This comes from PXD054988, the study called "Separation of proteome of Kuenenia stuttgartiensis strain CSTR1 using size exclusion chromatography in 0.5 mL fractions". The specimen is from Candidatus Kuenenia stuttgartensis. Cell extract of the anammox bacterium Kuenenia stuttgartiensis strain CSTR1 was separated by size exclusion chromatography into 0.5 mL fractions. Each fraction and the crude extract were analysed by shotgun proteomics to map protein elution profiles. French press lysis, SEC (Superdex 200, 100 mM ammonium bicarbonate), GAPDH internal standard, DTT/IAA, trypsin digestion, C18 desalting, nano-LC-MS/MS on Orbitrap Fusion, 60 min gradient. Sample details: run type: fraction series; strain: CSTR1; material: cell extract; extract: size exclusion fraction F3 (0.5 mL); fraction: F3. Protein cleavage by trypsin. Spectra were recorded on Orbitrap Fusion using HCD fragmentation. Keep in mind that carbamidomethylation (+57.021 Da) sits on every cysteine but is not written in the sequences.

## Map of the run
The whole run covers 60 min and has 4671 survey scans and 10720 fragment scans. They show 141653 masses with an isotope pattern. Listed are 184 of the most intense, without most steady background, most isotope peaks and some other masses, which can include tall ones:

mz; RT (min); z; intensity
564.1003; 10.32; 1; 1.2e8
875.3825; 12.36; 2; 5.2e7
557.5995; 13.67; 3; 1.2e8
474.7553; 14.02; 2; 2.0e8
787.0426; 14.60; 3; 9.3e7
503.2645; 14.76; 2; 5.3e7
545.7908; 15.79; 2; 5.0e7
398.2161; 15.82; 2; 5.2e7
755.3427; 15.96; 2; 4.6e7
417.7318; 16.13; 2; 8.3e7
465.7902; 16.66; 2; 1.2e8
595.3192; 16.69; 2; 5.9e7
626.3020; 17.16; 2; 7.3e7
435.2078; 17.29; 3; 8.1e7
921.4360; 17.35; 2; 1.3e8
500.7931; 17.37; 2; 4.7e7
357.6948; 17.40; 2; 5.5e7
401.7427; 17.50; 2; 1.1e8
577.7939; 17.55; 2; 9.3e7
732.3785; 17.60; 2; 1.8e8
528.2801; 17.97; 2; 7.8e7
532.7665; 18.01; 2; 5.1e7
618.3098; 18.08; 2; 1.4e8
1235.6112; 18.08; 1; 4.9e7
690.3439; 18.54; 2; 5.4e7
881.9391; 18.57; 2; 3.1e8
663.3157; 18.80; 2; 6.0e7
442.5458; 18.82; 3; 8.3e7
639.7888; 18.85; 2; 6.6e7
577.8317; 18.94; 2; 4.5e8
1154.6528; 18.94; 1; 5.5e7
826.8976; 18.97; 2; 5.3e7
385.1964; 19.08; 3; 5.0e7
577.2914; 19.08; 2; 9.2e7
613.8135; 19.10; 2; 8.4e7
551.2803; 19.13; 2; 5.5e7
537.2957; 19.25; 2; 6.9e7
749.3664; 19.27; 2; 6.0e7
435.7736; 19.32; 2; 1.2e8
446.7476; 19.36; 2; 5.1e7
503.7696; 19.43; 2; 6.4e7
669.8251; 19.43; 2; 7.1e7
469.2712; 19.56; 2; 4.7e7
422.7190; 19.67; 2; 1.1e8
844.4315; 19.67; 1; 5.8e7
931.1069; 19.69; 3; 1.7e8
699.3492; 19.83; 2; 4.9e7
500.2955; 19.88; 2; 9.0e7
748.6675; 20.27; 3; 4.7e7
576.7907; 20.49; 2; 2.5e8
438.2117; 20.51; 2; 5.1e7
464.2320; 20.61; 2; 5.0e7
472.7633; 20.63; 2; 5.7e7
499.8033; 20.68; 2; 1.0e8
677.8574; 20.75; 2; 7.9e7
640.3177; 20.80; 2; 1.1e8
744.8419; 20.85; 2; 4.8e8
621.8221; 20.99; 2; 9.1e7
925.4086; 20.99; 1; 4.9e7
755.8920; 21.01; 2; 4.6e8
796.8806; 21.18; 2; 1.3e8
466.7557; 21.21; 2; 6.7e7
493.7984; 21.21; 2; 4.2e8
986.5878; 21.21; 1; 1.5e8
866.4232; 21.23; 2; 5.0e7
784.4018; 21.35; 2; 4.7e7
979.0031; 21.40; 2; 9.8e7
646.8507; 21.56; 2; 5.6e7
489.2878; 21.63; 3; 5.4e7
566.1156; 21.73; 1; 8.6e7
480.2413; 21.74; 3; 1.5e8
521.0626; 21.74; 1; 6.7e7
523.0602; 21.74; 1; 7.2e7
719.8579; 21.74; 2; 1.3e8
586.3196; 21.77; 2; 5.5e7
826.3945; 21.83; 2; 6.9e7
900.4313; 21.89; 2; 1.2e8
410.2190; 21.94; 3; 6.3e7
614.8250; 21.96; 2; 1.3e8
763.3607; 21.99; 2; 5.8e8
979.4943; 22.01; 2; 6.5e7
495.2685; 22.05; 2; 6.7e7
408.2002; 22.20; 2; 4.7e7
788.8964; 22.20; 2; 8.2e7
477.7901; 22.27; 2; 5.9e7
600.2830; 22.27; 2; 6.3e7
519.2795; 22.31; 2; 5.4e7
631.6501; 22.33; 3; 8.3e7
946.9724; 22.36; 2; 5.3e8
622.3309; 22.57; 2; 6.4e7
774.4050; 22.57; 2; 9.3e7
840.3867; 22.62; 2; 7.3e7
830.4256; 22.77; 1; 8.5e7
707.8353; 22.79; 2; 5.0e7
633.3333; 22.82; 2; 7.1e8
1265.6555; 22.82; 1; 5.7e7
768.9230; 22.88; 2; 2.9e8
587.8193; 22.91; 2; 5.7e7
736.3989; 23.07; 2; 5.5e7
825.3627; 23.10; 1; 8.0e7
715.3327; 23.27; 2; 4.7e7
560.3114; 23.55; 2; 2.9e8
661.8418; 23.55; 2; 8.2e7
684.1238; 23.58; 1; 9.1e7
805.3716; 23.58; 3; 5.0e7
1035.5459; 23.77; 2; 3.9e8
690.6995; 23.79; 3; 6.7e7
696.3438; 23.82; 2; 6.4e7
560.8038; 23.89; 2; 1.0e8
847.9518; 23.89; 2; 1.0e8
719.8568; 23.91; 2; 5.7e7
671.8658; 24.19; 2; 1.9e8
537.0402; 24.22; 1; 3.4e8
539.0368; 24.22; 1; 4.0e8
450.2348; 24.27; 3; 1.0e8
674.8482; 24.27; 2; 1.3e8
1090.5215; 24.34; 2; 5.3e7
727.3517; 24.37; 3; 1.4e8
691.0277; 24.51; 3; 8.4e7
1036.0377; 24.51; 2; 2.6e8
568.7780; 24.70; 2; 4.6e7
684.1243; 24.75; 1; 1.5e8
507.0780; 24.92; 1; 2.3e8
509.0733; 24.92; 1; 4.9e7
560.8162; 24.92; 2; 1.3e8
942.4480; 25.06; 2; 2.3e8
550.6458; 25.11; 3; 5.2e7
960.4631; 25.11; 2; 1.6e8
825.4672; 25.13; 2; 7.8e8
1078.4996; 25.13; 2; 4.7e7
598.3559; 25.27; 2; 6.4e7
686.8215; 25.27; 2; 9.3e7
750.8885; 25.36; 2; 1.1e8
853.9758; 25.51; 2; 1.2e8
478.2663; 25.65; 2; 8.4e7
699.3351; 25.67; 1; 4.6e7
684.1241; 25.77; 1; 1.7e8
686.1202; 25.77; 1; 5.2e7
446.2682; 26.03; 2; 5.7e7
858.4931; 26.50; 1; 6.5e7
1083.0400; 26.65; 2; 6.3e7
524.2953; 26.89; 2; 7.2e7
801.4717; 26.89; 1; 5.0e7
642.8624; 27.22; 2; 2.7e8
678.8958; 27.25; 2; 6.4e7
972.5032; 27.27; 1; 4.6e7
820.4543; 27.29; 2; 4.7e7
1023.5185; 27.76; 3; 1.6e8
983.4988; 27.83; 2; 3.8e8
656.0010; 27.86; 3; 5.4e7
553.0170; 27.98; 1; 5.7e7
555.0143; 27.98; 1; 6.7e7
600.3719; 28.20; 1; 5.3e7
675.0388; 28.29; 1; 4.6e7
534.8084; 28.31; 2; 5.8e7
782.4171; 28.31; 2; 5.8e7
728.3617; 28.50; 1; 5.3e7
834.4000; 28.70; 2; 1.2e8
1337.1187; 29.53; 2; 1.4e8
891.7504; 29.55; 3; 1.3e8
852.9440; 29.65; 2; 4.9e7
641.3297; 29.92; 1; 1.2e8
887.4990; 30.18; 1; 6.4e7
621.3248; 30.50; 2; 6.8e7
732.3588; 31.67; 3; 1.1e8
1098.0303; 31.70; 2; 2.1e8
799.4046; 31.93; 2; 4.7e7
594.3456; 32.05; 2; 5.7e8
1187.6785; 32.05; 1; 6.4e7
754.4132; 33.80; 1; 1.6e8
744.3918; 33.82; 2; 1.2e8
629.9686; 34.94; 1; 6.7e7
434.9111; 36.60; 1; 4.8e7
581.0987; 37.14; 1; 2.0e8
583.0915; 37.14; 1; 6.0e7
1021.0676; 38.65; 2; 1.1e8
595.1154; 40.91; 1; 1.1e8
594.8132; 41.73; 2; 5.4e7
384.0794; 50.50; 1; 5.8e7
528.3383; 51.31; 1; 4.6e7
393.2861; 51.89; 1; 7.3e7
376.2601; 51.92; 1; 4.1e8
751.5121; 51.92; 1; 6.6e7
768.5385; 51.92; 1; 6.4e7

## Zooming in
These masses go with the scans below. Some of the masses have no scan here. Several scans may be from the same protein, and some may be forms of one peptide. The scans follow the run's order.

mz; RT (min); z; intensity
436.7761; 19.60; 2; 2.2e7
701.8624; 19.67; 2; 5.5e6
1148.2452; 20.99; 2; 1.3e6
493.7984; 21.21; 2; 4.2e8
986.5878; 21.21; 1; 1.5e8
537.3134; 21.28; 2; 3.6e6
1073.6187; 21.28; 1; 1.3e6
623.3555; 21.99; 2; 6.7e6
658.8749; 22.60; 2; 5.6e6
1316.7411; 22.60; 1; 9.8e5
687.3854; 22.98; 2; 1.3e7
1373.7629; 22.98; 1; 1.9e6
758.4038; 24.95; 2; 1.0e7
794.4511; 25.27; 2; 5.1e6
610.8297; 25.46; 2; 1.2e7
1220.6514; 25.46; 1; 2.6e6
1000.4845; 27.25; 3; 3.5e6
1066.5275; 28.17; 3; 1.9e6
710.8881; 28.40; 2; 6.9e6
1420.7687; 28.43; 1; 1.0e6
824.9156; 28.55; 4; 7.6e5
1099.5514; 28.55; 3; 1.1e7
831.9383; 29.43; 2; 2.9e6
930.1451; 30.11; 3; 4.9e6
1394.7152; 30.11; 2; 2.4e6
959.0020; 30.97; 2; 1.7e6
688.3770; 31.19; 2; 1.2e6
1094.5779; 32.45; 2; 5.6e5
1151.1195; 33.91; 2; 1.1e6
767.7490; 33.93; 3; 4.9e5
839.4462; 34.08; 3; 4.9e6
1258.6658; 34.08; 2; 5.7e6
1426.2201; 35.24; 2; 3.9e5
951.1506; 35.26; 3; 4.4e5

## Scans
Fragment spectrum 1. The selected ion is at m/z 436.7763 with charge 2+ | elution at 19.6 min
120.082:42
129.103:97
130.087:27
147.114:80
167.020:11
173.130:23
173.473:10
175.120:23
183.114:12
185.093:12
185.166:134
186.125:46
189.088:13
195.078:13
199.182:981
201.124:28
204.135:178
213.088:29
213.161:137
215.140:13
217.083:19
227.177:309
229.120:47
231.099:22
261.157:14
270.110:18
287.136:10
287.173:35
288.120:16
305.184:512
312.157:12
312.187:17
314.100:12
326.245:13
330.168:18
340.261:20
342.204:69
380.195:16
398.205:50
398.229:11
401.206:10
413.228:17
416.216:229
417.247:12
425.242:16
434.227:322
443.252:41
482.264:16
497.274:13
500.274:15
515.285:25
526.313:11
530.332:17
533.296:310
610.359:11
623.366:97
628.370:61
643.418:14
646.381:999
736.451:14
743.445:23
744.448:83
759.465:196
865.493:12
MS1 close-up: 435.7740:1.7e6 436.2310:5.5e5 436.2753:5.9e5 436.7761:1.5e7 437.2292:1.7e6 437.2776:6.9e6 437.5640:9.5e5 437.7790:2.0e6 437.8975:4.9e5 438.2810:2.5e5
Peptide: IILVETGK - near certain, 99%
Fragment annotation:
646.381 → y6
199.182 → a2
305.184 → y3
434.227 → y4
533.296 → y5
227.177 → b2
416.216 → y4-H2O
759.465 → y7
204.135 → y2
213.161 → internal-LV
185.166 → internal-LV-CO
129.103 → y1-H2O
147.114 → y1
342.204 → internal-LVE
628.370 → y6-H2O
229.120 → internal-VE
186.125 → y2-H2O
443.252 → internal-LVET
287.173 → y3-H2O
213.088 → internal-ET-H2O
201.124 → internal-VE-CO
130.087 → y1-NH3
515.285 → y5-H2O
231.099 → internal-ET
340.261 → b3
330.168 → internal-VET
270.110 → internal-ETG-H2O
288.120 → internal-ETG
326.245 → internal-ILV
312.157 → internal-VET-H2O

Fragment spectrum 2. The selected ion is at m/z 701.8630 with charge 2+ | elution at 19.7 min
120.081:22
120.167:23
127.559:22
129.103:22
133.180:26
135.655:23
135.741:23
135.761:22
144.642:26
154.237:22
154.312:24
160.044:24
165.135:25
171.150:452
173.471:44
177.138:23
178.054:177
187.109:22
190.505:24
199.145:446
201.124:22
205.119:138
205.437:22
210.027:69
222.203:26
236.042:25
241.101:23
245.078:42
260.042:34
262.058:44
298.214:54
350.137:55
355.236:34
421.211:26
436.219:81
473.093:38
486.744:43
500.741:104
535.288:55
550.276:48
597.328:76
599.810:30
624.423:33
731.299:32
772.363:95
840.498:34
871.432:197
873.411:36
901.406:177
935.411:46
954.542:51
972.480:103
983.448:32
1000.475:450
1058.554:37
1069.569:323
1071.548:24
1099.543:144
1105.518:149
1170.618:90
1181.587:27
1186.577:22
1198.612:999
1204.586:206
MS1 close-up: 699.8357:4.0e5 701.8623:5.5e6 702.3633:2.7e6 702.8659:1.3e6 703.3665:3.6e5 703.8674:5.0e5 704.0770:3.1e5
Peptide: VVVGIRDTNDEVS - near certain, 99%
Fragment annotation:
1198.612 → b11
171.150 → a2
199.145 → b2
1069.569 → b10
1204.586 → y11
1105.518 → y10
205.119 → y2
1170.618 → a11
535.288 → b10^2
298.214 → b3
954.542 → b9
935.411 → y8
245.078 → internal-DE
355.236 → b4
840.498 → b8
624.423 → b6
599.810 → b11^2
1181.587 → b11-NH3
187.109 → y2-H2O
1186.577 → y11-H2O

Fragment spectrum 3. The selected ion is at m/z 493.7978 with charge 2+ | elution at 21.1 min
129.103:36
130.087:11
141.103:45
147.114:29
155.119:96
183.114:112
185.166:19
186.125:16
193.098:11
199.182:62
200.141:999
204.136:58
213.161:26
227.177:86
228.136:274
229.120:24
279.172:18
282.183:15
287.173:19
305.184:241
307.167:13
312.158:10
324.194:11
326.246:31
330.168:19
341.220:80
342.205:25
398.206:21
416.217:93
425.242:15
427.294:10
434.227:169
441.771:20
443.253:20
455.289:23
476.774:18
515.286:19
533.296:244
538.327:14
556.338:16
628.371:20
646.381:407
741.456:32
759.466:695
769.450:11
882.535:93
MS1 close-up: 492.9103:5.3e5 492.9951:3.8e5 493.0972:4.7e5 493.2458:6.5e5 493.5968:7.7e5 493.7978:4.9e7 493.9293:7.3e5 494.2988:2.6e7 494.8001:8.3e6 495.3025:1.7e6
Relative to scan 1, this peptide measures about 114.04 Da heavier. Shared peaks include that scan's y1, y2, y3, y4, y5, y6 and y7. Shifted by that mass: that scan's b2 to 341.220 (b3 here).
Peptide: NIILVETGK - near certain, 99%
Fragment annotation:
200.141 → a2
759.466 → y7
646.381 → y6
228.136 → b2
533.296 → y5
305.184 → y3
434.227 → y4
416.217 → y4-H2O
227.177 → internal-II
341.220 → b3
199.182 → internal-II-CO
204.136 → y2
129.103 → y1-H2O
741.456 → y7-H2O
326.246 → internal-ILV
147.114 → y1
213.161 → internal-LV
342.205 → internal-LVE
229.120 → internal-VE
455.289 → internal-ILVE
443.253 → internal-LVET
628.371 → y6-H2O
330.168 → internal-VET
515.286 → y5-H2O
185.166 → internal-LV-CO
287.173 → y3-H2O
186.125 → y2-H2O
130.087 → y1-NH3
324.194 → b3-NH3
312.158 → internal-VET-H2O

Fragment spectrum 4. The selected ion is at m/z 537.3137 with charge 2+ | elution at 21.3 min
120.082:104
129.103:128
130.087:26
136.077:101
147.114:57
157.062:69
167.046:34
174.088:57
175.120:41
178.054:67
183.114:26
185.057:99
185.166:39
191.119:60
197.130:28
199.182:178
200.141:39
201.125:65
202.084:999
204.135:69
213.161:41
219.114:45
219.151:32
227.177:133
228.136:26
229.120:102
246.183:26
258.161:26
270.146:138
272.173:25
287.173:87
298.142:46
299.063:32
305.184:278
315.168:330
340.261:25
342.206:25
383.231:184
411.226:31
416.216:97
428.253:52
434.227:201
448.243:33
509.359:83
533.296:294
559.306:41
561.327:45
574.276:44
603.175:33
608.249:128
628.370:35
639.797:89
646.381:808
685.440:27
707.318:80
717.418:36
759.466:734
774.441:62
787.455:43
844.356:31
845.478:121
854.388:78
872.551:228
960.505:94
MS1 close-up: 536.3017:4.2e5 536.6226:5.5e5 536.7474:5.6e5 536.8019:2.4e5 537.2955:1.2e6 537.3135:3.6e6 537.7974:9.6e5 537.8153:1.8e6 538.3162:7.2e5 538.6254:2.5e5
Relative to scan 3, this peptide measures about 87.03 Da heavier. Shared peaks include scan 3's y1, y2, y3, y4, y5, y6 and y7. Shifted by that mass: scan 3's b2 to 315.168 (b3 here), b3 to 428.253 (b4 here).
Peptide: SNIILVETGK - near certain, 99%
Fragment annotation:
202.084 → b2
646.381 → y6
759.466 → y7
315.168 → b3
533.296 → y5
305.184 → y3
872.551 → y8
434.227 → y4
199.182 → internal-II-CO
227.177 → internal-II
129.103 → y1-H2O
229.120 → internal-VE
185.057 → b2-NH3
416.216 → y4-H2O
287.173 → a3
204.135 → y2
201.125 → internal-VE-CO
147.114 → y1
174.088 → a2
428.253 → b4
298.142 → b3-NH3
213.161 → internal-LV
185.166 → internal-LV-CO
200.141 → internal-NI-CO
628.370 → y6-H2O
411.226 → b4-NH3
130.087 → y1-NH3
228.136 → internal-NI
342.206 → internal-LVE
340.261 → internal-IIL

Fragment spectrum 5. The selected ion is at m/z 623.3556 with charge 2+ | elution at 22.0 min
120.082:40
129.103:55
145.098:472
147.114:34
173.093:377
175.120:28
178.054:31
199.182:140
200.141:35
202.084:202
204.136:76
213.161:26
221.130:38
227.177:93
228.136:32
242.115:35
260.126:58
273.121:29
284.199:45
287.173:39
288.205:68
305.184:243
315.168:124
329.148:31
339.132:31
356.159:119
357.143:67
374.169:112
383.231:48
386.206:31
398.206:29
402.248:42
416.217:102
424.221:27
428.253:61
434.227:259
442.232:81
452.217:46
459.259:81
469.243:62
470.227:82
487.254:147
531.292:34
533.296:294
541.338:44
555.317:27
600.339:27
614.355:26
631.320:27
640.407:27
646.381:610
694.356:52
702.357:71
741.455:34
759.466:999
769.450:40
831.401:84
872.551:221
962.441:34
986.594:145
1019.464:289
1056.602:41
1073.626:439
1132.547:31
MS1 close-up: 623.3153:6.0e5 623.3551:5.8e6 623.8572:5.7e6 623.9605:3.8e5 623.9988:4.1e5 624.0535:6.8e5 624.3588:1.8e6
Compared with scan 4, this peptide measures about 172.08 Da heavier. Shared peaks include that scan's y1, y2, y3, y4, y5, y6, y7 and y8. Shifted by that mass: scan 4's b2 to 374.169 (b4 here), b3 to 487.254 (b5 here), b4 to 600.339 (b6 here).
Peptide: TASNIILVETGK - near certain, 99%
Fragment annotation:
759.466 → y7
646.381 → y6
145.098 → a2
1073.626 → y10
173.093 → b2
533.296 → y5
434.227 → y4
305.184 → y3
872.551 → y8
202.084 → internal-SN
487.254 → b5
986.594 → y9
199.182 → internal-II-CO
315.168 → internal-SNI
356.159 → b4-H2O
374.169 → b4
416.217 → y4-H2O
227.177 → internal-II
470.227 → b5-NH3
459.259 → a5
204.136 → y2
357.143 → b4-NH3
469.243 → b5-H2O
428.253 → internal-SNII
260.126 → b3
129.103 → y1-H2O
1056.602 → y10-NH3
287.173 → y3-H2O
242.115 → b3-H2O
200.141 → internal-NI-CO
741.455 → y7-H2O
147.114 → y1
228.136 → internal-NI
386.206 → internal-ASNI
273.121 → internal-ASN
600.339 → b6
614.355 → prec-H2O^2
213.161 → internal-LV

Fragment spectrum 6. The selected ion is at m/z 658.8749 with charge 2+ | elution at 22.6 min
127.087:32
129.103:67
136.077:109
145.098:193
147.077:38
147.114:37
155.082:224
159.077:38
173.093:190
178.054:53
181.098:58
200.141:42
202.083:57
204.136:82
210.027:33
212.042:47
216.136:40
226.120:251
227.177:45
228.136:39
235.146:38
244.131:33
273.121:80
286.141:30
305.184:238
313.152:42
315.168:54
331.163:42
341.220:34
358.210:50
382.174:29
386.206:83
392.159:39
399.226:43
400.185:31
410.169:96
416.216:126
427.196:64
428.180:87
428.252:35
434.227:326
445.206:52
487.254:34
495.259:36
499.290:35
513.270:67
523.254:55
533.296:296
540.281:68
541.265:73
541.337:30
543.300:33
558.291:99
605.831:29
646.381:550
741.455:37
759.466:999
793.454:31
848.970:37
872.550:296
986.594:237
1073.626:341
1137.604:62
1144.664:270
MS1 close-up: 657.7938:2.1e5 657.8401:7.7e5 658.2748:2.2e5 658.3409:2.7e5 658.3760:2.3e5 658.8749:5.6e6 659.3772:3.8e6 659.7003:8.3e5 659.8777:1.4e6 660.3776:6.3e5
Compared with scan 5, the neutral mass is about 71.04 Da heavier. Recurring here: scan 5's y3, y4, y5, y6, y7, y8, y9 and y10. Moved by the same mass: that scan's b2 to 244.131 (b3 here), b3 to 331.163 (b4 here), b4 to 445.206 (b5 here), b5 to 558.291 (b6 here).
Peptide: ATASNIILVETGK - near certain, 99%
Fragment annotation:
759.466 → y7
646.381 → y6
1073.626 → y10
434.227 → y4
533.296 → y5
872.550 → y8
1144.664 → y11
226.120 → b3-H2O
305.184 → y3
986.594 → y9
155.082 → b2-H2O
145.098 → a2
173.093 → b2
416.216 → y4-H2O
558.291 → b6
428.180 → b5-NH3
386.206 → internal-ASNI
204.136 → y2
273.121 → internal-ASN
541.265 → b6-NH3
540.281 → b6-H2O
129.103 → y1-H2O
427.196 → b5-H2O
202.083 → internal-SN
315.168 → internal-SNI
445.206 → b5
227.177 → internal-II
313.152 → b4-H2O
331.163 → b4
200.141 → internal-NI-CO
216.136 → a3
228.136 → internal-NI
159.077 → internal-AS
147.114 → y1
741.455 → y7-H2O
428.252 → internal-SNII
341.220 → internal-NII
244.131 → b3

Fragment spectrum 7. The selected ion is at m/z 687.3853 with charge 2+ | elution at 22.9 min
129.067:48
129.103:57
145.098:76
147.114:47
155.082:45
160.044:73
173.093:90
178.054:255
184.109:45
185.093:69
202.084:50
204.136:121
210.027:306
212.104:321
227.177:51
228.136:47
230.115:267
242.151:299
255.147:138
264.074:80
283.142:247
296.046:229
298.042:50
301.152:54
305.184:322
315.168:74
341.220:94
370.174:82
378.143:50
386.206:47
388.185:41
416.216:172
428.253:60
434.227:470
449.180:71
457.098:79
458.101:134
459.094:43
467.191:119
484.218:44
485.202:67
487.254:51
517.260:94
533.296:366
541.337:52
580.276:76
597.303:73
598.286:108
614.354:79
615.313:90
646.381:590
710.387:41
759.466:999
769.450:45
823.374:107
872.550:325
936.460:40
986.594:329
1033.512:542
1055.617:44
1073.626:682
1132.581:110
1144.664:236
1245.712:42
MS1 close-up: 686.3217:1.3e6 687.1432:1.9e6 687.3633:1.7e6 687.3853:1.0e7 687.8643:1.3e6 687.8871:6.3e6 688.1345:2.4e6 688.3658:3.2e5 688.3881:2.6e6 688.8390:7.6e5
Compared with scan 6, the neutral mass is about 57.02 Da heavier. The peaks in common include scan 6's y4, y5, y6, y7, y8, y9, y10 and y11. Moved by the same mass: that scan's b2 to 230.115 (b3 here), b3 to 301.152 (b4 here), b4 to 388.185 (b5 here), b6 to 615.313 (b7 here).
Peptide: GATASNIILVETGK - near certain, 99%
Fragment annotation:
759.466 → y7
1073.626 → y10
646.381 → y6
434.227 → y4
533.296 → y5
986.594 → y9
872.550 → y8
305.184 → y3
212.104 → b3-H2O
230.115 → b3
283.142 → b4-H2O
1144.664 → y11
416.216 → y4-H2O
204.136 → y2
598.286 → b7-NH3
341.220 → internal-NII
173.093 → internal-AT
615.313 → b7
370.174 → b5-H2O
614.354 → y12-H2O^2
145.098 → internal-AT-CO
315.168 → internal-SNI
597.303 → b7-H2O
485.202 → b6-NH3
428.253 → internal-SNII
129.103 → y1-H2O
301.152 → b4
227.177 → internal-II
202.084 → internal-SN
129.067 → b2
147.114 → y1
386.206 → internal-ASNI
228.136 → internal-NI
155.082 → internal-AT-H2O
484.218 → b6-H2O
1055.617 → y10-H2O
1245.712 → y12
388.185 → b5
710.387 → b8-H2O

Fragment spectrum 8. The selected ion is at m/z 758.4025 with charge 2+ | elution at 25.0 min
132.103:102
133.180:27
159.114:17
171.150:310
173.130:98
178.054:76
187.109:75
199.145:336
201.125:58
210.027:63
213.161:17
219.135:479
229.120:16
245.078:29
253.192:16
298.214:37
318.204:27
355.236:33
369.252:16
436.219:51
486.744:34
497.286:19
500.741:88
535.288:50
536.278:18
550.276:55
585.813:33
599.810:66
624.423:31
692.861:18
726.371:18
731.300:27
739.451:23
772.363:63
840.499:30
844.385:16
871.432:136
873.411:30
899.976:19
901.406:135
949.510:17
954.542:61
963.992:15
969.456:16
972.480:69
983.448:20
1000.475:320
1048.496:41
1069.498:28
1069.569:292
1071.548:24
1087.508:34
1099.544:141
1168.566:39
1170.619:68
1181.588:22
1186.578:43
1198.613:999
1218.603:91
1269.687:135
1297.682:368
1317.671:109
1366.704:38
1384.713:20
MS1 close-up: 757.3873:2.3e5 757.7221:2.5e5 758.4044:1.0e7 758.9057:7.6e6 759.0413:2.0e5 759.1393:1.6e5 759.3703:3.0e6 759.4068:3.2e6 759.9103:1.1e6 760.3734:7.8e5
Compared with scan 2, this peptide measures about 113.08 Da heavier. Recurring here: scan 2's b4, b6, b8, b9, b10, b10^2, b11 and b11^2. Moved by the same mass: that scan's y2 to 318.204 (y3 here), y8 to 1048.496 (y9 here), y10 to 1218.603 (y11 here), y11 to 1317.671 (y12 here).
Peptide: VVVGIRDTNDEVSL - near certain, 99%
Fragment annotation:
1198.613 → b11
219.135 → y2
1297.682 → b12
199.145 → b2
171.150 → a2
1069.569 → b10
1269.687 → a12
1317.671 → y12
132.103 → y1
1218.603 → y11
187.109 → internal-VS
1170.619 → a11
599.810 → b11^2
954.542 → b9
201.125 → y2-H2O
535.288 → b10^2
1048.496 → y9
1366.704 → b13-H2O
298.214 → b3
355.236 → b4
624.423 → b6
840.499 → b8
245.078 → internal-DE
318.204 → y3
739.451 → b7
1181.588 → b11-NH3
1384.713 → b13
692.861 → b13^2
159.114 → internal-VS-CO
229.120 → internal-EV
369.252 → internal-VVGI

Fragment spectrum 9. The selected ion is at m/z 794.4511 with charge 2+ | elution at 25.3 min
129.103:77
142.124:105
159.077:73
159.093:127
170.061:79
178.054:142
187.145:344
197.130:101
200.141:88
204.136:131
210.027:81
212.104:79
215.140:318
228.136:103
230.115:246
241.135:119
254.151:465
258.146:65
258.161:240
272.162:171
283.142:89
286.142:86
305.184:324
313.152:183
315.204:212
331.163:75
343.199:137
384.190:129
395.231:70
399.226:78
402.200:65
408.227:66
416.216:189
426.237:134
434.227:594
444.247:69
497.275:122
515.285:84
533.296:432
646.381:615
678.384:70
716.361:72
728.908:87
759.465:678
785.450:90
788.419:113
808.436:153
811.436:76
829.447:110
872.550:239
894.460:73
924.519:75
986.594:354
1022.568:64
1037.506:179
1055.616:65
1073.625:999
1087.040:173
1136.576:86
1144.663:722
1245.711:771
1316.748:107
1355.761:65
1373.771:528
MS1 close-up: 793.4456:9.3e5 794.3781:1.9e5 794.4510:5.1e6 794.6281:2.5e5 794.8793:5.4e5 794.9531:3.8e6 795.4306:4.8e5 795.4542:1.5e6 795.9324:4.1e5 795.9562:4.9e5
Compared with scan 7, this peptide measures about 214.13 Da heavier. Recurring here: scan 7's y5, y6, y7, y8, y9, y10, y11 and y12. Moved by the same mass: scan 7's b2 to 343.199 (b4 here), b3 to 444.247 (b5 here), b4 to 515.285 (b6 here), b7 to 829.447 (b9 here).
Peptide: LTGATASNIILVETGK - near certain, 99%
Fragment annotation:
1073.625 → y10
1245.711 → y12
1144.663 → y11
759.465 → y7
646.381 → y6
434.227 → y4
1373.771 → y14
254.151 → b3-H2O
533.296 → y5
986.594 → y9
187.145 → a2
305.184 → y3
215.140 → b2
230.115 → internal-TGA
872.550 → y8
315.204 → a4
416.216 → y4-H2O
272.162 → b3
343.199 → b4
426.237 → b5-H2O
204.136 → y2
497.275 → b6-H2O
829.447 → b9
1316.748 → y13
228.136 → internal-NI
197.130 → b2-H2O
785.450 → prec-H2O^2
200.141 → internal-NI-CO
728.908 → y15-H2O^2
515.285 → b6
212.104 → internal-TGA-H2O
129.103 → y1-H2O
811.436 → b9-H2O
331.163 → internal-TGAT
924.519 → b10-H2O
159.077 → internal-TG
716.361 → b8
678.384 → y14-H2O^2
444.247 → b5
1055.616 → b11
1355.761 → y14-H2O

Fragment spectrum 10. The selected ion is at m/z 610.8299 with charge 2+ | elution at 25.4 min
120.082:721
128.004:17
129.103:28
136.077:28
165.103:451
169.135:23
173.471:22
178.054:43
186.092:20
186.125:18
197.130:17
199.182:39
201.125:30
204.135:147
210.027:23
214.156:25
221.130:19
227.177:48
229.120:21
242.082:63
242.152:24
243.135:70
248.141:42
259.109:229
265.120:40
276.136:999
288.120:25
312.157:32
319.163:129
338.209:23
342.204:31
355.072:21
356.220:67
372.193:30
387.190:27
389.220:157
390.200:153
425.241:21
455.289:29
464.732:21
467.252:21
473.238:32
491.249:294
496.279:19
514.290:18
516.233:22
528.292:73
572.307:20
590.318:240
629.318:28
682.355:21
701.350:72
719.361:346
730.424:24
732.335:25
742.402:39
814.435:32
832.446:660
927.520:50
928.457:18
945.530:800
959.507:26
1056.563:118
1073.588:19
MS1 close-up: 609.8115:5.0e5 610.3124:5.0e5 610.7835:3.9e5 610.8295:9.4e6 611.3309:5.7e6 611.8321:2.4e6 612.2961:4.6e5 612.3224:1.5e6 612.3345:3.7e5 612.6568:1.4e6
Peptide: FQILEVTADGK - near certain, 99%
Fragment annotation:
276.136 → b2
945.530 → y9
120.082 → Imm-F
832.446 → y8
719.361 → y7
491.249 → y5
590.318 → y6
259.109 → b2-NH3
389.220 → b3
390.200 → y4
204.135 → y2
319.163 → y3
1056.563 → y10-NH3
528.292 → y10-H2O^2
701.350 → y7-H2O
243.135 → internal-LE
356.220 → internal-ILE
927.520 → y9-H2O
227.177 → internal-IL
248.141 → a2
199.182 → internal-IL-CO
814.435 → b7-NH3
473.238 → y5-H2O
342.204 → internal-LEV
201.125 → internal-VT
372.193 → b3-NH3
455.289 → internal-ILEV
129.103 → y1-H2O
387.190 → internal-VTAD
214.156 → internal-QI-CO
288.120 → internal-TAD
242.152 → internal-QI
730.424 → b6
338.209 → internal-ILE-H2O
229.120 → internal-EV
572.307 → y6-H2O
1073.588 → y10
186.125 → y2-H2O

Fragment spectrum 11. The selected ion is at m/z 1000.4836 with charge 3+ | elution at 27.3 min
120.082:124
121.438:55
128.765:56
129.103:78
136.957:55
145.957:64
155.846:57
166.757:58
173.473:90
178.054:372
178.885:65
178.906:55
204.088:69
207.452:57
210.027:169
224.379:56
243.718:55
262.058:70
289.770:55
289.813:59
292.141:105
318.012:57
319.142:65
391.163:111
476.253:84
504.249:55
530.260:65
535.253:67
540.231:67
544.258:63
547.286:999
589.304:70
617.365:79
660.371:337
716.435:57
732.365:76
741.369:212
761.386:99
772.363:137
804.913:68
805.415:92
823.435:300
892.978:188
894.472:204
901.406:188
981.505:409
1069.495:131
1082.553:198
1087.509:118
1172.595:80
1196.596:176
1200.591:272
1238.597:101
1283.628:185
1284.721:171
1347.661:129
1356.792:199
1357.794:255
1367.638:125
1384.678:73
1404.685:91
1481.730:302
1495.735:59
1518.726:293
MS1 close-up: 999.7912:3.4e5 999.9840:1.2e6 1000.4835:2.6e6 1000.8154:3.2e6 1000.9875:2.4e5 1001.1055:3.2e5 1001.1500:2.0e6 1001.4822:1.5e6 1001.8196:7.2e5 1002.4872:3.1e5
Peptide: GIRDTNDEVSLFGNPTSNTSAYLPSSTR - near certain, 99%
Fragment annotation:
547.286 → y5
981.505 → y9
660.371 → y6
1481.730 → y14
823.435 → y7
1518.726 → b14
1200.591 → b11
741.369 → y14^2
894.472 → y8
1082.553 → y10
901.406 → b8
1283.628 → y12
1196.596 → y11
772.363 → b7
1069.495 → b10-H2O
1347.661 → b12
120.082 → Imm-F
1087.509 → b10
1404.685 → b13
1172.595 → a11
732.365 → y14-H2O^2
1384.678 → y13
535.253 → b10-H2O^2
319.142 → internal-FGN
530.260 → y5-NH3
544.258 → b10^2

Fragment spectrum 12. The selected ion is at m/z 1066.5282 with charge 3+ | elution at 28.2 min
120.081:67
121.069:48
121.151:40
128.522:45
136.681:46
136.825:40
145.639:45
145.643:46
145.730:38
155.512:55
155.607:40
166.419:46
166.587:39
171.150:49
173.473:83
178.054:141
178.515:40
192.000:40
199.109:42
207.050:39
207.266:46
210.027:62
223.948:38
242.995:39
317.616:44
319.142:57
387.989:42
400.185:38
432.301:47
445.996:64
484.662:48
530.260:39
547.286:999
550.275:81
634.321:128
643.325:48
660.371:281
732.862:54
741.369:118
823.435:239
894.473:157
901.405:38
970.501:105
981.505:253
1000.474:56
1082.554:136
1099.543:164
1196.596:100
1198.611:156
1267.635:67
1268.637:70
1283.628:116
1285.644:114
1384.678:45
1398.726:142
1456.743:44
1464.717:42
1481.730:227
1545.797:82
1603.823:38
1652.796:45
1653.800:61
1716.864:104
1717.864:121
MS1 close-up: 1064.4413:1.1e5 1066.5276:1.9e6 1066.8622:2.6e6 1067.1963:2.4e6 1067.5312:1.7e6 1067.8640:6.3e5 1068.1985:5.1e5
Compared with scan 11, the neutral mass is about 198.13 Da heavier. Recurring here: scan 11's y8, y9, y10, y11, y12, y13, y14 and y14^2. Shifted by that mass, divided by the ion's charge: scan 11's b7 to 970.501 (b9 here), b8 to 1099.543 (b10 here), b10 to 1285.644 (b12 here), b10^2 to 643.325 (b12^2 here), b11 to 1398.726 (b13 here).
Peptide: VVGIRDTNDEVSLFGNPTSNTSAYLPSSTR - near certain, 99%
Fragment annotation:
547.286 → y5
660.371 → y6
981.505 → y9
823.435 → y7
1481.730 → y14
1099.543 → b10
894.473 → y8
1198.611 → b11
1398.726 → b13
1082.554 → y10
634.321 → b12-H2O^2
1717.864 → b16 iso1
741.369 → y14^2
1283.628 → y12
1285.644 → b12
970.501 → b9
1716.864 → b16
1196.596 → y11
1545.797 → b14
550.275 → b10^2
1268.637 → b12-H2O iso1
120.081 → Imm-F
1267.635 → b12-H2O
1653.800 → y16 iso1
319.142 → internal-FGN
732.862 → y14-NH3^2
171.150 → a2
643.325 → b12^2
1384.678 → y13
1652.796 → y16
199.109 → internal-PT
530.260 → y5-NH3
400.185 → internal-NPTS

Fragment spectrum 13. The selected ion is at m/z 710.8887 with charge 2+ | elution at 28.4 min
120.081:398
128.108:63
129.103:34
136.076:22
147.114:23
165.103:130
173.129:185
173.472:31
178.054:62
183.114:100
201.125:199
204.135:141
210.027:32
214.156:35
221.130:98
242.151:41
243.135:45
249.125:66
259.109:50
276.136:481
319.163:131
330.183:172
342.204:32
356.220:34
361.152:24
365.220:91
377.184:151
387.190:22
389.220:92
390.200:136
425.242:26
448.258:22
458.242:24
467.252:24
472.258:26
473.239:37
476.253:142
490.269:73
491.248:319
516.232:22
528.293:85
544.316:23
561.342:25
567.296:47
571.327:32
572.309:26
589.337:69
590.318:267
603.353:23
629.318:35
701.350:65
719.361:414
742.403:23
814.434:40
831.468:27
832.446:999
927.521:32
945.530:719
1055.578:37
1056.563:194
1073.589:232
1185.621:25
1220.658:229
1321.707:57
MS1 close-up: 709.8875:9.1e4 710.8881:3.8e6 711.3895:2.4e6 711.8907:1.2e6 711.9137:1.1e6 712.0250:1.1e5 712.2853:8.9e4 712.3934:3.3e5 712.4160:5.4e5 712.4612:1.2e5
Compared with scan 10, this peptide measures about 200.12 Da heavier. The peaks in common include that scan's y3, y4, y5, y6, y7, y8, y9 and y10. Moved by the same mass: scan 10's b2 to 476.253 (b4 here), b3 to 589.337 (b5 here).
Peptide: VTFQILEVTADGK - near certain, 99%
Fragment annotation:
832.446 → y8
945.530 → y9
276.136 → internal-FQ
719.361 → y7
120.081 → Imm-F
491.248 → y5
590.318 → y6
1073.589 → y10
1220.658 → y11
201.125 → b2
1056.563 → y10-NH3
173.129 → a2
330.183 → b3-H2O
377.184 → internal-TFQ
476.253 → b4
204.135 → y2
390.200 → y4
319.163 → y3
183.114 → b2-H2O
221.130 → internal-TF-CO
389.220 → internal-FQI
528.293 → y10-H2O^2
490.269 → internal-TFQI
589.337 → b5
249.125 → internal-TF
701.350 → y7-H2O
1321.707 → y12
243.135 → internal-LE
242.151 → internal-QI
814.434 → b7-NH3
473.239 → y5-H2O
1055.578 → y10-H2O
214.156 → internal-QI-CO
356.220 → internal-ILE
129.103 → y1-H2O
927.521 → y9-H2O
342.204 → internal-LEV
571.327 → b5-H2O
831.468 → b7
572.309 → b5-NH3
561.342 → a5
458.242 → b4-H2O
147.114 → y1
448.258 → a4
387.190 → internal-VTAD

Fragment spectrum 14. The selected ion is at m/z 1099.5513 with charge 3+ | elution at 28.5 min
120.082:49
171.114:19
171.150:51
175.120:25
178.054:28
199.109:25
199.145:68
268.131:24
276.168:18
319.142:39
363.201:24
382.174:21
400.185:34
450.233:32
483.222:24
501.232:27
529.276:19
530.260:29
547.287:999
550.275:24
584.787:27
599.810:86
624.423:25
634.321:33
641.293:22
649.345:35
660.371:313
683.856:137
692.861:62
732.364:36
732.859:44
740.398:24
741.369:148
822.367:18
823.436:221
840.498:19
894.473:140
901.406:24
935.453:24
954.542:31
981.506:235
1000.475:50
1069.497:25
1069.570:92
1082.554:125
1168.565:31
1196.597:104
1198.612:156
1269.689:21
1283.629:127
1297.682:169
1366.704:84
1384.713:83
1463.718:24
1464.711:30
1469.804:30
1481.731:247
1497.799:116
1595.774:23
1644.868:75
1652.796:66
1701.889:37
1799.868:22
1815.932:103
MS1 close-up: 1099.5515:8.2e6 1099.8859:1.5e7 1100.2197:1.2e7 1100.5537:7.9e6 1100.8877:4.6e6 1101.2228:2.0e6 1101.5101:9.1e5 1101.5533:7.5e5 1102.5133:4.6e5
Relative to scan 12, the neutral mass is about 99.07 Da heavier. Recurring here: that scan's y8, y9, y10, y11, y12, y14, y14^2 and y16. Shifted by that mass, divided by the ion's charge: that scan's b9 to 1069.570 (b10 here), b10 to 1198.612 (b11 here), b10^2 to 599.810 (b11^2 here), b11 to 1297.682 (b12 here), b12 to 1384.713 (b13 here).
Peptide: VVVGIRDTNDEVSLFGNPTSNTSAYLPSSTR - near certain, 99%
Fragment annotation:
547.287 → y5
660.371 → y6
1481.731 → y14
981.506 → y9
823.436 → y7
1297.682 → b12
1198.612 → b11
741.369 → y14^2
894.473 → y8
683.856 → b13-H2O^2
1283.629 → y12
1082.554 → y10
1497.799 → b14
1196.597 → y11
1815.932 → b17
1069.570 → b10
599.810 → b11^2
1366.704 → b13-H2O
1384.713 → b13
1644.868 → b15
199.145 → b2
1652.796 → y16
692.861 → b13^2
171.150 → a2
120.082 → Imm-F
732.859 → y14-NH3^2
319.142 → internal-FGN
1701.889 → b16
732.364 → y14-H2O^2
649.345 → b12^2
400.185 → internal-NPTS
450.233 → y4
954.542 → b9
1464.711 → y14-NH3
1469.804 → a14
530.260 → y5-NH3
501.232 → internal-PTSNT
175.120 → y1
624.423 → b6
199.109 → internal-PT
740.398 → b14-H2O^2
1463.718 → y14-H2O
363.201 → y3
1595.774 → y15
1799.868 → y17
1269.689 → a12
840.498 → b8
171.114 → internal-GI
529.276 → y5-H2O
276.168 → y2

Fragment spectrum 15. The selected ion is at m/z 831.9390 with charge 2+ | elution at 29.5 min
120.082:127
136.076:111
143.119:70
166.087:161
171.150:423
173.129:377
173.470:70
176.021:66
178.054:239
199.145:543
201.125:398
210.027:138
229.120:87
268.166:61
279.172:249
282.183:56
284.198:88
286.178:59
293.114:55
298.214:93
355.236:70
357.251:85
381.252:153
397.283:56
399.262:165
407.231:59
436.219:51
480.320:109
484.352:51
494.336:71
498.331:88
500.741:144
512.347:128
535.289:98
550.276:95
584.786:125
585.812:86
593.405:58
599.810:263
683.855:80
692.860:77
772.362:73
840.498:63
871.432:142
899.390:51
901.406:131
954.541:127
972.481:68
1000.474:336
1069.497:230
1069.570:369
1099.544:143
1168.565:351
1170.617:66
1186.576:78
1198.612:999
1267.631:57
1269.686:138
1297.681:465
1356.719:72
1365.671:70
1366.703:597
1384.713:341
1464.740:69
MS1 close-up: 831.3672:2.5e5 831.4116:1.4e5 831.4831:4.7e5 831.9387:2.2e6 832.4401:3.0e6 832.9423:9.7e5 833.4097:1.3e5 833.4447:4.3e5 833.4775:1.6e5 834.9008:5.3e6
Compared with scan 8, the neutral mass is about 147.07 Da heavier. Shared peaks include scan 8's b9, b10, b10^2, b11, b11^2, b12, b13 and b13^2. Moved by the same mass: scan 8's y1 to 279.172 (y2 here), y11 to 1365.671 (y12 here), y12 to 1464.740 (y13 here).
Peptide: VVVGIRDTNDEVSLF - near certain, 99%
Fragment annotation:
1198.612 → b11
1366.703 → b13-H2O
199.145 → b2
1297.681 → b12
171.150 → a2
201.125 → internal-SL
173.129 → internal-SL-CO
1069.570 → b10
1384.713 → b13
599.810 → b11^2
279.172 → y2
166.087 → y1
1269.686 → a12
954.541 → b9
120.082 → Imm-F
535.289 → b10^2
298.214 → b3
229.120 → internal-EV
683.855 → b13-H2O^2
692.860 → b13^2
1356.719 → a13
1365.671 → y12
355.236 → b4
1464.740 → y13
1170.617 → a11
840.498 → b8

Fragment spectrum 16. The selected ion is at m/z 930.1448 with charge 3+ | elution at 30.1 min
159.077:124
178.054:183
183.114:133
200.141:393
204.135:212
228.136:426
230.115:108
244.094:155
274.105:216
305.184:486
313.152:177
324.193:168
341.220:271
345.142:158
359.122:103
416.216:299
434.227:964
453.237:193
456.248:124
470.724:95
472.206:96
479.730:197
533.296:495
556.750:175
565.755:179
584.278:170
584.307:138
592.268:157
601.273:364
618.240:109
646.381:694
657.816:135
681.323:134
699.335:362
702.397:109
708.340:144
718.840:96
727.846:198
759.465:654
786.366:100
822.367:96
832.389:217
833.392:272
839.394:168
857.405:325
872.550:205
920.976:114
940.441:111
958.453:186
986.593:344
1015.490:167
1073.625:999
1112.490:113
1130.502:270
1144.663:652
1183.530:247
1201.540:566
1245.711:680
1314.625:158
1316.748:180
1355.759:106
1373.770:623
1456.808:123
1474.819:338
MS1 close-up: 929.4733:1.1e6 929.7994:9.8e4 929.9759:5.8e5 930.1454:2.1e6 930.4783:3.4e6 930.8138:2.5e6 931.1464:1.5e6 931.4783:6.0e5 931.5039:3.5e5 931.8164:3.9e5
Against scan 9, the neutral mass is about 1200.52 Da heavier. Shared peaks include that scan's y7, y8, y9, y10, y11, y12, y13 and y14.
Peptide: QVIDQDSATGDALTGATASNIILVETGK - near certain, 99%
Fragment annotation:
1073.625 → y10
434.227 → y4
646.381 → y6
1245.711 → y12
759.465 → y7
1144.663 → y11
1373.770 → y14
1201.540 → b12
533.296 → y5
305.184 → y3
228.136 → b2
200.141 → a2
699.335 → b6
986.593 → y9
1474.819 → y15
857.405 → b8
416.216 → y4-H2O
341.220 → b3
1130.502 → b11
1183.530 → b12-H2O
274.105 → internal-DSA
204.135 → y2
872.550 → y8
958.453 → b9
1316.748 → y13
324.193 → b3-NH3
839.394 → b8-H2O
345.142 → internal-ATGD
1314.625 → b13
244.094 → internal-DQ
584.307 → b5
681.323 → b6-H2O
456.248 → b4
159.077 → internal-SA
1456.808 → y15-H2O
1112.490 → b11-H2O
940.441 → b9-H2O
230.115 → internal-ATG
1355.759 → y14-H2O
359.122 → internal-DQD
786.366 → b7
472.206 → internal-IDQD

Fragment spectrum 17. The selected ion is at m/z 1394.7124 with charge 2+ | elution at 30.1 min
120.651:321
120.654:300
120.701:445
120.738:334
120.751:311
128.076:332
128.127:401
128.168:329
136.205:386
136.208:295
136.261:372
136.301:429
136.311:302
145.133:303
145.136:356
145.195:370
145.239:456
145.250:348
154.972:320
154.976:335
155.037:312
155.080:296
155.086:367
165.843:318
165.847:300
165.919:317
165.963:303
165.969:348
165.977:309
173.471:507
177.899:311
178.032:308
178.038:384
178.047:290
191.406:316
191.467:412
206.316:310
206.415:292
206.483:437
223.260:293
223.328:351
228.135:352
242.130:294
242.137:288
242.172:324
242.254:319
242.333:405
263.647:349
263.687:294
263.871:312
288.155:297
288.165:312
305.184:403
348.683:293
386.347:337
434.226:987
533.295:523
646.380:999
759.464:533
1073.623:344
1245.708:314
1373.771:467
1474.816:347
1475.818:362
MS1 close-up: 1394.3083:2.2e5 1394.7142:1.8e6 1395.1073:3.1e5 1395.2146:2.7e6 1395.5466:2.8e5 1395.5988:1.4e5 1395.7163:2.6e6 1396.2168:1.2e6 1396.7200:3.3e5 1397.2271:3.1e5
Same neutral mass as scan 16, at another charge and at about the same time. Shared peaks include that scan's y4, y5, y6, y7, y10, y12, y14 and y15.
Peptide: QVIDQDSATGDALTGATASNIILVETGK - very likely, 90%
Fragment annotation:
646.380 → y6
434.226 → y4
759.464 → y7
533.295 → y5
1373.771 → y14
305.184 → y3
1475.818 → y15 iso1
228.135 → b2
1474.816 → y15
1073.623 → y10
1245.708 → y12
288.155 → y3-NH3

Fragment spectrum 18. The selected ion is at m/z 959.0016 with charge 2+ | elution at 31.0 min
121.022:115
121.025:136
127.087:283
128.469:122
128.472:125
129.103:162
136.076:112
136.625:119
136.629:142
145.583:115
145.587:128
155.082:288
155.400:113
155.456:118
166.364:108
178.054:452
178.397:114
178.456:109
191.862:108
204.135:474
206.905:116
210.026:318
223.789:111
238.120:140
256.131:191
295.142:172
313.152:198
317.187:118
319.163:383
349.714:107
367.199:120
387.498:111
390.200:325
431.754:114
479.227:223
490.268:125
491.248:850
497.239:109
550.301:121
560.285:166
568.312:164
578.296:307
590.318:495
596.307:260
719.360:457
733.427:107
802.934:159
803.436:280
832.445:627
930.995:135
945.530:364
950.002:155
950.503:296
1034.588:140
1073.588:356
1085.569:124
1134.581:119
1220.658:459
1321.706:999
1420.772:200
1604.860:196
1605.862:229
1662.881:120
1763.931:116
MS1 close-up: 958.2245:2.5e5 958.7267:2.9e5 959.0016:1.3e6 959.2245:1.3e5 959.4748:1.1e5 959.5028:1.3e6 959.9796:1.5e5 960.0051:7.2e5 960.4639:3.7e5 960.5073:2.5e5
Compared with scan 13, this peptide measures about 496.23 Da heavier. Shared peaks include scan 13's y5, y6, y7, y8, y9, y10, y11 and y12. Moved by the same mass: that scan's b5 to 1085.569 (b11 here).
Peptide: GPTGPSVTFQILEVTADGK - near certain, 99%
Fragment annotation:
1321.706 → y12
491.248 → y5
832.445 → y8
590.318 → y6
204.135 → y2
1220.658 → y11
719.360 → y7
319.163 → y3
945.530 → y9
1073.588 → y10
390.200 → y4
578.296 → b7-H2O
950.503 → prec-H2O^2 iso1
155.082 → b2
127.087 → a2
803.436 → y15^2 iso1
596.307 → b7
1605.862 → y15 iso1
479.227 → b6-H2O
1420.772 → y13
313.152 → b4
1604.860 → y15
256.131 → b3
295.142 → b4-H2O
568.312 → a7
129.103 → y1-H2O
802.934 → y15^2
950.002 → prec-H2O^2
238.120 → b3-H2O
490.268 → internal-TFQI
1085.569 → b11
497.239 → b6

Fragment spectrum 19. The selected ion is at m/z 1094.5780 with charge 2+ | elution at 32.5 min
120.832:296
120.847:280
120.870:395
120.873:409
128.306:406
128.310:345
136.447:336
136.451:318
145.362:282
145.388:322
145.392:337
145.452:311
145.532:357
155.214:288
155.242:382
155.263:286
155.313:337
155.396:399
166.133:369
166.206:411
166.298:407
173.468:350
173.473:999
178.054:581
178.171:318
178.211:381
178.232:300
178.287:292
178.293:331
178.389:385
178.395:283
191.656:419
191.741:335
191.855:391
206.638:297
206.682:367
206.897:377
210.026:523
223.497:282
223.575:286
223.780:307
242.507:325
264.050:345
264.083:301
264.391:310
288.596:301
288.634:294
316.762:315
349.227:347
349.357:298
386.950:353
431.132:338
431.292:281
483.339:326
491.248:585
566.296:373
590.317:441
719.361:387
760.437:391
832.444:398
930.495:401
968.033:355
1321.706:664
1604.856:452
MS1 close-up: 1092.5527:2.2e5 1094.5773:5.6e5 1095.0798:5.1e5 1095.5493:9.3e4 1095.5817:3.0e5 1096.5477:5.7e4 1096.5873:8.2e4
Relative to scan 18, the neutral mass is about 271.15 Da heavier. Shared peaks include scan 18's y5, y6, y7, y8, y12 and y15.
Peptide: TLGGPTGPSVTFQILEVTADGK - very likely, 90%
Fragment annotation:
1321.706 → y12
491.248 → y5
1604.856 → y15
590.317 → y6
930.495 → y18^2
832.444 → y8
719.361 → y7
566.296 → b7-H2O

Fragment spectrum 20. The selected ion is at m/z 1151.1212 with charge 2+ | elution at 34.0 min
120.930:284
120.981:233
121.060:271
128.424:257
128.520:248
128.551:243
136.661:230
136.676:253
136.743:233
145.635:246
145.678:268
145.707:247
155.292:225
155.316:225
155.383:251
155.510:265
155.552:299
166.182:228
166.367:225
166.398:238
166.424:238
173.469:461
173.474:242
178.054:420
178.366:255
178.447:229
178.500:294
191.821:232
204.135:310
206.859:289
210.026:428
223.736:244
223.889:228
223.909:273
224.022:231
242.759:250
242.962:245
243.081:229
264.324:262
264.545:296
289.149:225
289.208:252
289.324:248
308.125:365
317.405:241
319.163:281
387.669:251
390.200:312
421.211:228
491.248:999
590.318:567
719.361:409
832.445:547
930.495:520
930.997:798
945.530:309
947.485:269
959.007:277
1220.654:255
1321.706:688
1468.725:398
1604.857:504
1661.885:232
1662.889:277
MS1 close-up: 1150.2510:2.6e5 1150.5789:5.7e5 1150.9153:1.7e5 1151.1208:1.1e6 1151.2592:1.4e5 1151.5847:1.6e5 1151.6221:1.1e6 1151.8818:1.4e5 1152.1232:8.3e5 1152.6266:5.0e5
Relative to scan 19, the neutral mass is about 113.09 Da heavier. Recurring here: scan 19's y5, y6, y7, y8, y12, y15 and y18^2.
Peptide: ITLGGPTGPSVTFQILEVTADGK - near certain, 99%
Fragment annotation:
491.248 → y5
930.997 → y18^2 iso1
1321.706 → y12
590.318 → y6
832.445 → y8
930.495 → y18^2
1604.857 → y15
719.361 → y7
390.200 → y4
204.135 → y2
945.530 → y9
319.163 → y3
959.007 → y19^2
1662.889 → y16 iso1
1220.654 → y11
1661.885 → y16

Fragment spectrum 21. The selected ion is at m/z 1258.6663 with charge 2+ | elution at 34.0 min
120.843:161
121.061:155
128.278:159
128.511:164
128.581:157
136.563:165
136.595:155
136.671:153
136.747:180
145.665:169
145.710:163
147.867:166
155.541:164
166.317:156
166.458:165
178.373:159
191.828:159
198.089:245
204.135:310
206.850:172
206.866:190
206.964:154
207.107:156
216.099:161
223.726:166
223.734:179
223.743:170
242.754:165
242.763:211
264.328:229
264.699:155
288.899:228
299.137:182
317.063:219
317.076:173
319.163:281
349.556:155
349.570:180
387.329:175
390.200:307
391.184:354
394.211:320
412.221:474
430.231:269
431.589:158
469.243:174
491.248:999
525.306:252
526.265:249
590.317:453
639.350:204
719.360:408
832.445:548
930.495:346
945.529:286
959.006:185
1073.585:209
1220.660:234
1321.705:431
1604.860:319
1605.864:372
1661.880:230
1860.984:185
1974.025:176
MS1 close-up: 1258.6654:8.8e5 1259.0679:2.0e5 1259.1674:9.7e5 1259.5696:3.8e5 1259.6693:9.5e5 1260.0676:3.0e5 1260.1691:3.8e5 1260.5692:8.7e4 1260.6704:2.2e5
Compared with scan 20, this peptide measures about 215.09 Da heavier. Recurring here: that scan's y8, y9, y11, y12, y15, y16, y18^2 and y19^2.
Peptide: GSAITLGGPTGPSVTFQILEVTADGK - near certain, 99%
Fragment annotation:
491.248 → y5
832.445 → y8
412.221 → b5-H2O
590.317 → y6
1321.705 → y12
719.360 → y7
1605.864 → y15 iso1
930.495 → y18^2
1604.860 → y15
204.135 → y2
390.200 → y4
945.529 → y9
319.163 → y3
430.231 → b5
525.306 → b6-H2O
198.089 → b3-H2O
1220.660 → y11
1661.880 → y16
1073.585 → y10
639.350 → b8-H2O
959.006 → y19^2
1974.025 → y20
216.099 → b3

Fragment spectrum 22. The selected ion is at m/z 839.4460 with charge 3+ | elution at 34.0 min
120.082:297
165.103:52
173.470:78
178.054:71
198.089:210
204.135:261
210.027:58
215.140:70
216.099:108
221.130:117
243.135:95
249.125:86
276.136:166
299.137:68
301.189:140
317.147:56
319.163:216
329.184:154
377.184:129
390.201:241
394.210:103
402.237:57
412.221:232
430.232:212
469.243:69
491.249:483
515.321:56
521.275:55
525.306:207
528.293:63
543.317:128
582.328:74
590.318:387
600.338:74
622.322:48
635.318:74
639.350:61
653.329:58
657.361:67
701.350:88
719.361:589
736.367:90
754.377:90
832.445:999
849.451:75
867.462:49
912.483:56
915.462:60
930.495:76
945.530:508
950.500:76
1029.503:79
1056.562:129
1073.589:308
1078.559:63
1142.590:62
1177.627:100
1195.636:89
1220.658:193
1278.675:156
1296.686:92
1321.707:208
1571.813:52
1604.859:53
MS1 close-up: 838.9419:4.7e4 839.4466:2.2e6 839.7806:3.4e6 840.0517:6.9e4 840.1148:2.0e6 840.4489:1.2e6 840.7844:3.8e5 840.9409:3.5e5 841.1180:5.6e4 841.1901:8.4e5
Same neutral mass as scan 21, in a different charge state and at about the same time. The peaks in common include that scan's y7, y8, y9, y10, y11, y12, y15 and y18^2.
Peptide: GSAITLGGPTGPSVTFQILEVTADGK - near certain, 99%
Fragment annotation:
832.445 → y8
719.361 → y7
945.530 → y9
491.249 → y5
590.318 → y6
1073.589 → y10
120.082 → Imm-F
204.135 → y2
390.201 → y4
412.221 → b5-H2O
319.163 → y3
430.232 → b5
198.089 → b3-H2O
1321.707 → y12
525.306 → b6-H2O
1220.658 → y11
276.136 → internal-FQ
1278.675 → b15-H2O
329.184 → b4
301.189 → a4
377.184 → internal-TFQ
1056.562 → y10-NH3
543.317 → b6
221.130 → internal-TF-CO
216.099 → b3
1177.627 → b14-H2O
243.135 → internal-LE
1296.686 → b15
1195.636 → b14
701.350 → y7-H2O
249.125 → internal-TF
930.495 → y18^2
950.500 → y19-NH3^2
600.338 → b7
582.328 → b7-H2O
215.140 → internal-IT
657.361 → b8
528.293 → y10-H2O^2
1078.559 → b13-H2O
639.350 → b8-H2O
402.237 → a5
912.483 → b11
515.321 → a6
1604.859 → y15
1571.813 → b17

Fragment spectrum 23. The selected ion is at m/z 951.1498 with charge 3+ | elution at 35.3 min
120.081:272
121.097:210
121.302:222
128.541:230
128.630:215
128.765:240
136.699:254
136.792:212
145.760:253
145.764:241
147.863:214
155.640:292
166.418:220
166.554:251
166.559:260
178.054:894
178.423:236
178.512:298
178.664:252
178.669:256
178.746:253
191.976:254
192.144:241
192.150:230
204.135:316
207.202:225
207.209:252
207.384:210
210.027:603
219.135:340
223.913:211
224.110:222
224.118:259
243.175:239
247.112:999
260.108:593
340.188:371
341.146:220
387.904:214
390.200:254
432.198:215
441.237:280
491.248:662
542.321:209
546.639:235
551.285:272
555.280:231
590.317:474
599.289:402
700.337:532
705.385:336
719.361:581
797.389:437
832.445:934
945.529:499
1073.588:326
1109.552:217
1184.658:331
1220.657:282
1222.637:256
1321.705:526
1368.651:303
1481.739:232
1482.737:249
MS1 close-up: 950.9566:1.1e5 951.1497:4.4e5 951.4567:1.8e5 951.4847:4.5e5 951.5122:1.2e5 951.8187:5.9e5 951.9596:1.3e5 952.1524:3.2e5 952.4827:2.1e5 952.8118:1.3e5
Against scan 21, this peptide measures about 335.11 Da heavier. Recurring here: that scan's y5, y6, y7, y8, y9, y10, y11 and y12.
Peptide: GYDGSAITLGGPTGPSVTFQILEVTADGK - very likely, 90%
Fragment annotation:
832.445 → y8
491.248 → y5
719.361 → y7
1321.705 → y12
945.529 → y9
590.317 → y6
1073.588 → y10
204.135 → y2
1220.657 → y11
120.081 → Imm-F
390.200 → y4

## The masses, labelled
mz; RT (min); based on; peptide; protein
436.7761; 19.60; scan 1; IILVETGK; S-layer protein (A0A6G7GLF5)
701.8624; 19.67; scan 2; VVVGIRDTNDEVS; S-layer protein (A0A6G7GLF5)
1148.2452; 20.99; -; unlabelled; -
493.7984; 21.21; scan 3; NIILVETGK; S-layer protein (A0A6G7GLF5)
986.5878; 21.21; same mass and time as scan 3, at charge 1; NIILVETGK; S-layer protein (A0A6G7GLF5)
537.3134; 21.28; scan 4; SNIILVETGK; S-layer protein (A0A6G7GLF5)
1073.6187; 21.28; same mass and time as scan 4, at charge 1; SNIILVETGK; S-layer protein (A0A6G7GLF5)
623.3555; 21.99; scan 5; TASNIILVETGK; S-layer protein (A0A6G7GLF5)
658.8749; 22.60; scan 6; ATASNIILVETGK; S-layer protein (A0A6G7GLF5)
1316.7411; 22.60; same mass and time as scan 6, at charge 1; ATASNIILVETGK; S-layer protein (A0A6G7GLF5)
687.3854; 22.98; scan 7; GATASNIILVETGK; S-layer protein (A0A6G7GLF5)
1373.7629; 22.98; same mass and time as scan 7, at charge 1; GATASNIILVETGK; S-layer protein (A0A6G7GLF5)
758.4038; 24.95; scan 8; VVVGIRDTNDEVSL; S-layer protein (A0A6G7GLF5)
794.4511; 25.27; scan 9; LTGATASNIILVETGK; S-layer protein (A0A6G7GLF5)
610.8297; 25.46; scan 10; FQILEVTADGK; S-layer protein (A0A6G7GLF5)
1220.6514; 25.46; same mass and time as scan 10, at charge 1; FQILEVTADGK; S-layer protein (A0A6G7GLF5)
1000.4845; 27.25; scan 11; GIRDTNDEVSLFGNPTSNTSAYLPSSTR; S-layer protein (A0A6G7GLF5)
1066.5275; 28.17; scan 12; VVGIRDTNDEVSLFGNPTSNTSAYLPSSTR; S-layer protein (A0A6G7GLF5)
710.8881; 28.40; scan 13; VTFQILEVTADGK; S-layer protein (A0A6G7GLF5)
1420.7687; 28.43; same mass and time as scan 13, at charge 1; VTFQILEVTADGK; S-layer protein (A0A6G7GLF5)
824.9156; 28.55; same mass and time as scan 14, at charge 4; VVVGIRDTNDEVSLFGNPTSNTSAYLPSSTR; S-layer protein (A0A6G7GLF5)
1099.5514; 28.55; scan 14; VVVGIRDTNDEVSLFGNPTSNTSAYLPSSTR; S-layer protein (A0A6G7GLF5)
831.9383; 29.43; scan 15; VVVGIRDTNDEVSLF; S-layer protein (A0A6G7GLF5)
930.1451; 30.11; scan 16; QVIDQDSATGDALTGATASNIILVETGK; S-layer protein (A0A6G7GLF5)
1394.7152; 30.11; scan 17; QVIDQDSATGDALTGATASNIILVETGK; S-layer protein (A0A6G7GLF5)
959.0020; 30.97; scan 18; GPTGPSVTFQILEVTADGK; S-layer protein (A0A6G7GLF5)
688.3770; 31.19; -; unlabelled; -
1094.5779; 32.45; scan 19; TLGGPTGPSVTFQILEVTADGK; S-layer protein (A0A6G7GLF5)
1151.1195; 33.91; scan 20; ITLGGPTGPSVTFQILEVTADGK; S-layer protein (A0A6G7GLF5)
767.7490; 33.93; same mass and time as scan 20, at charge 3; ITLGGPTGPSVTFQILEVTADGK; S-layer protein (A0A6G7GLF5)
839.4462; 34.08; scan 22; GSAITLGGPTGPSVTFQILEVTADGK; S-layer protein (A0A6G7GLF5)
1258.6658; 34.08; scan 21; GSAITLGGPTGPSVTFQILEVTADGK; S-layer protein (A0A6G7GLF5)
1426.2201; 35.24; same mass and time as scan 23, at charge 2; GYDGSAITLGGPTGPSVTFQILEVTADGK; S-layer protein (A0A6G7GLF5)
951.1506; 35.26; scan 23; GYDGSAITLGGPTGPSVTFQILEVTADGK; S-layer protein (A0A6G7GLF5)

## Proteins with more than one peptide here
- Scans 1, 2, 3, 4, 5, 6, 7, 8, 9, 10, 11, 12, 13, 14, 15, 16, 17, 18, 19, 20, 21, 22 and 23: 21 peptides of S-layer protein (KsCSTR_09970, A0A6G7GLF5, Kuenenia stuttgartiensis). These scans cover residues 257-284, 319-347 and 388-418 of its 1563 residues.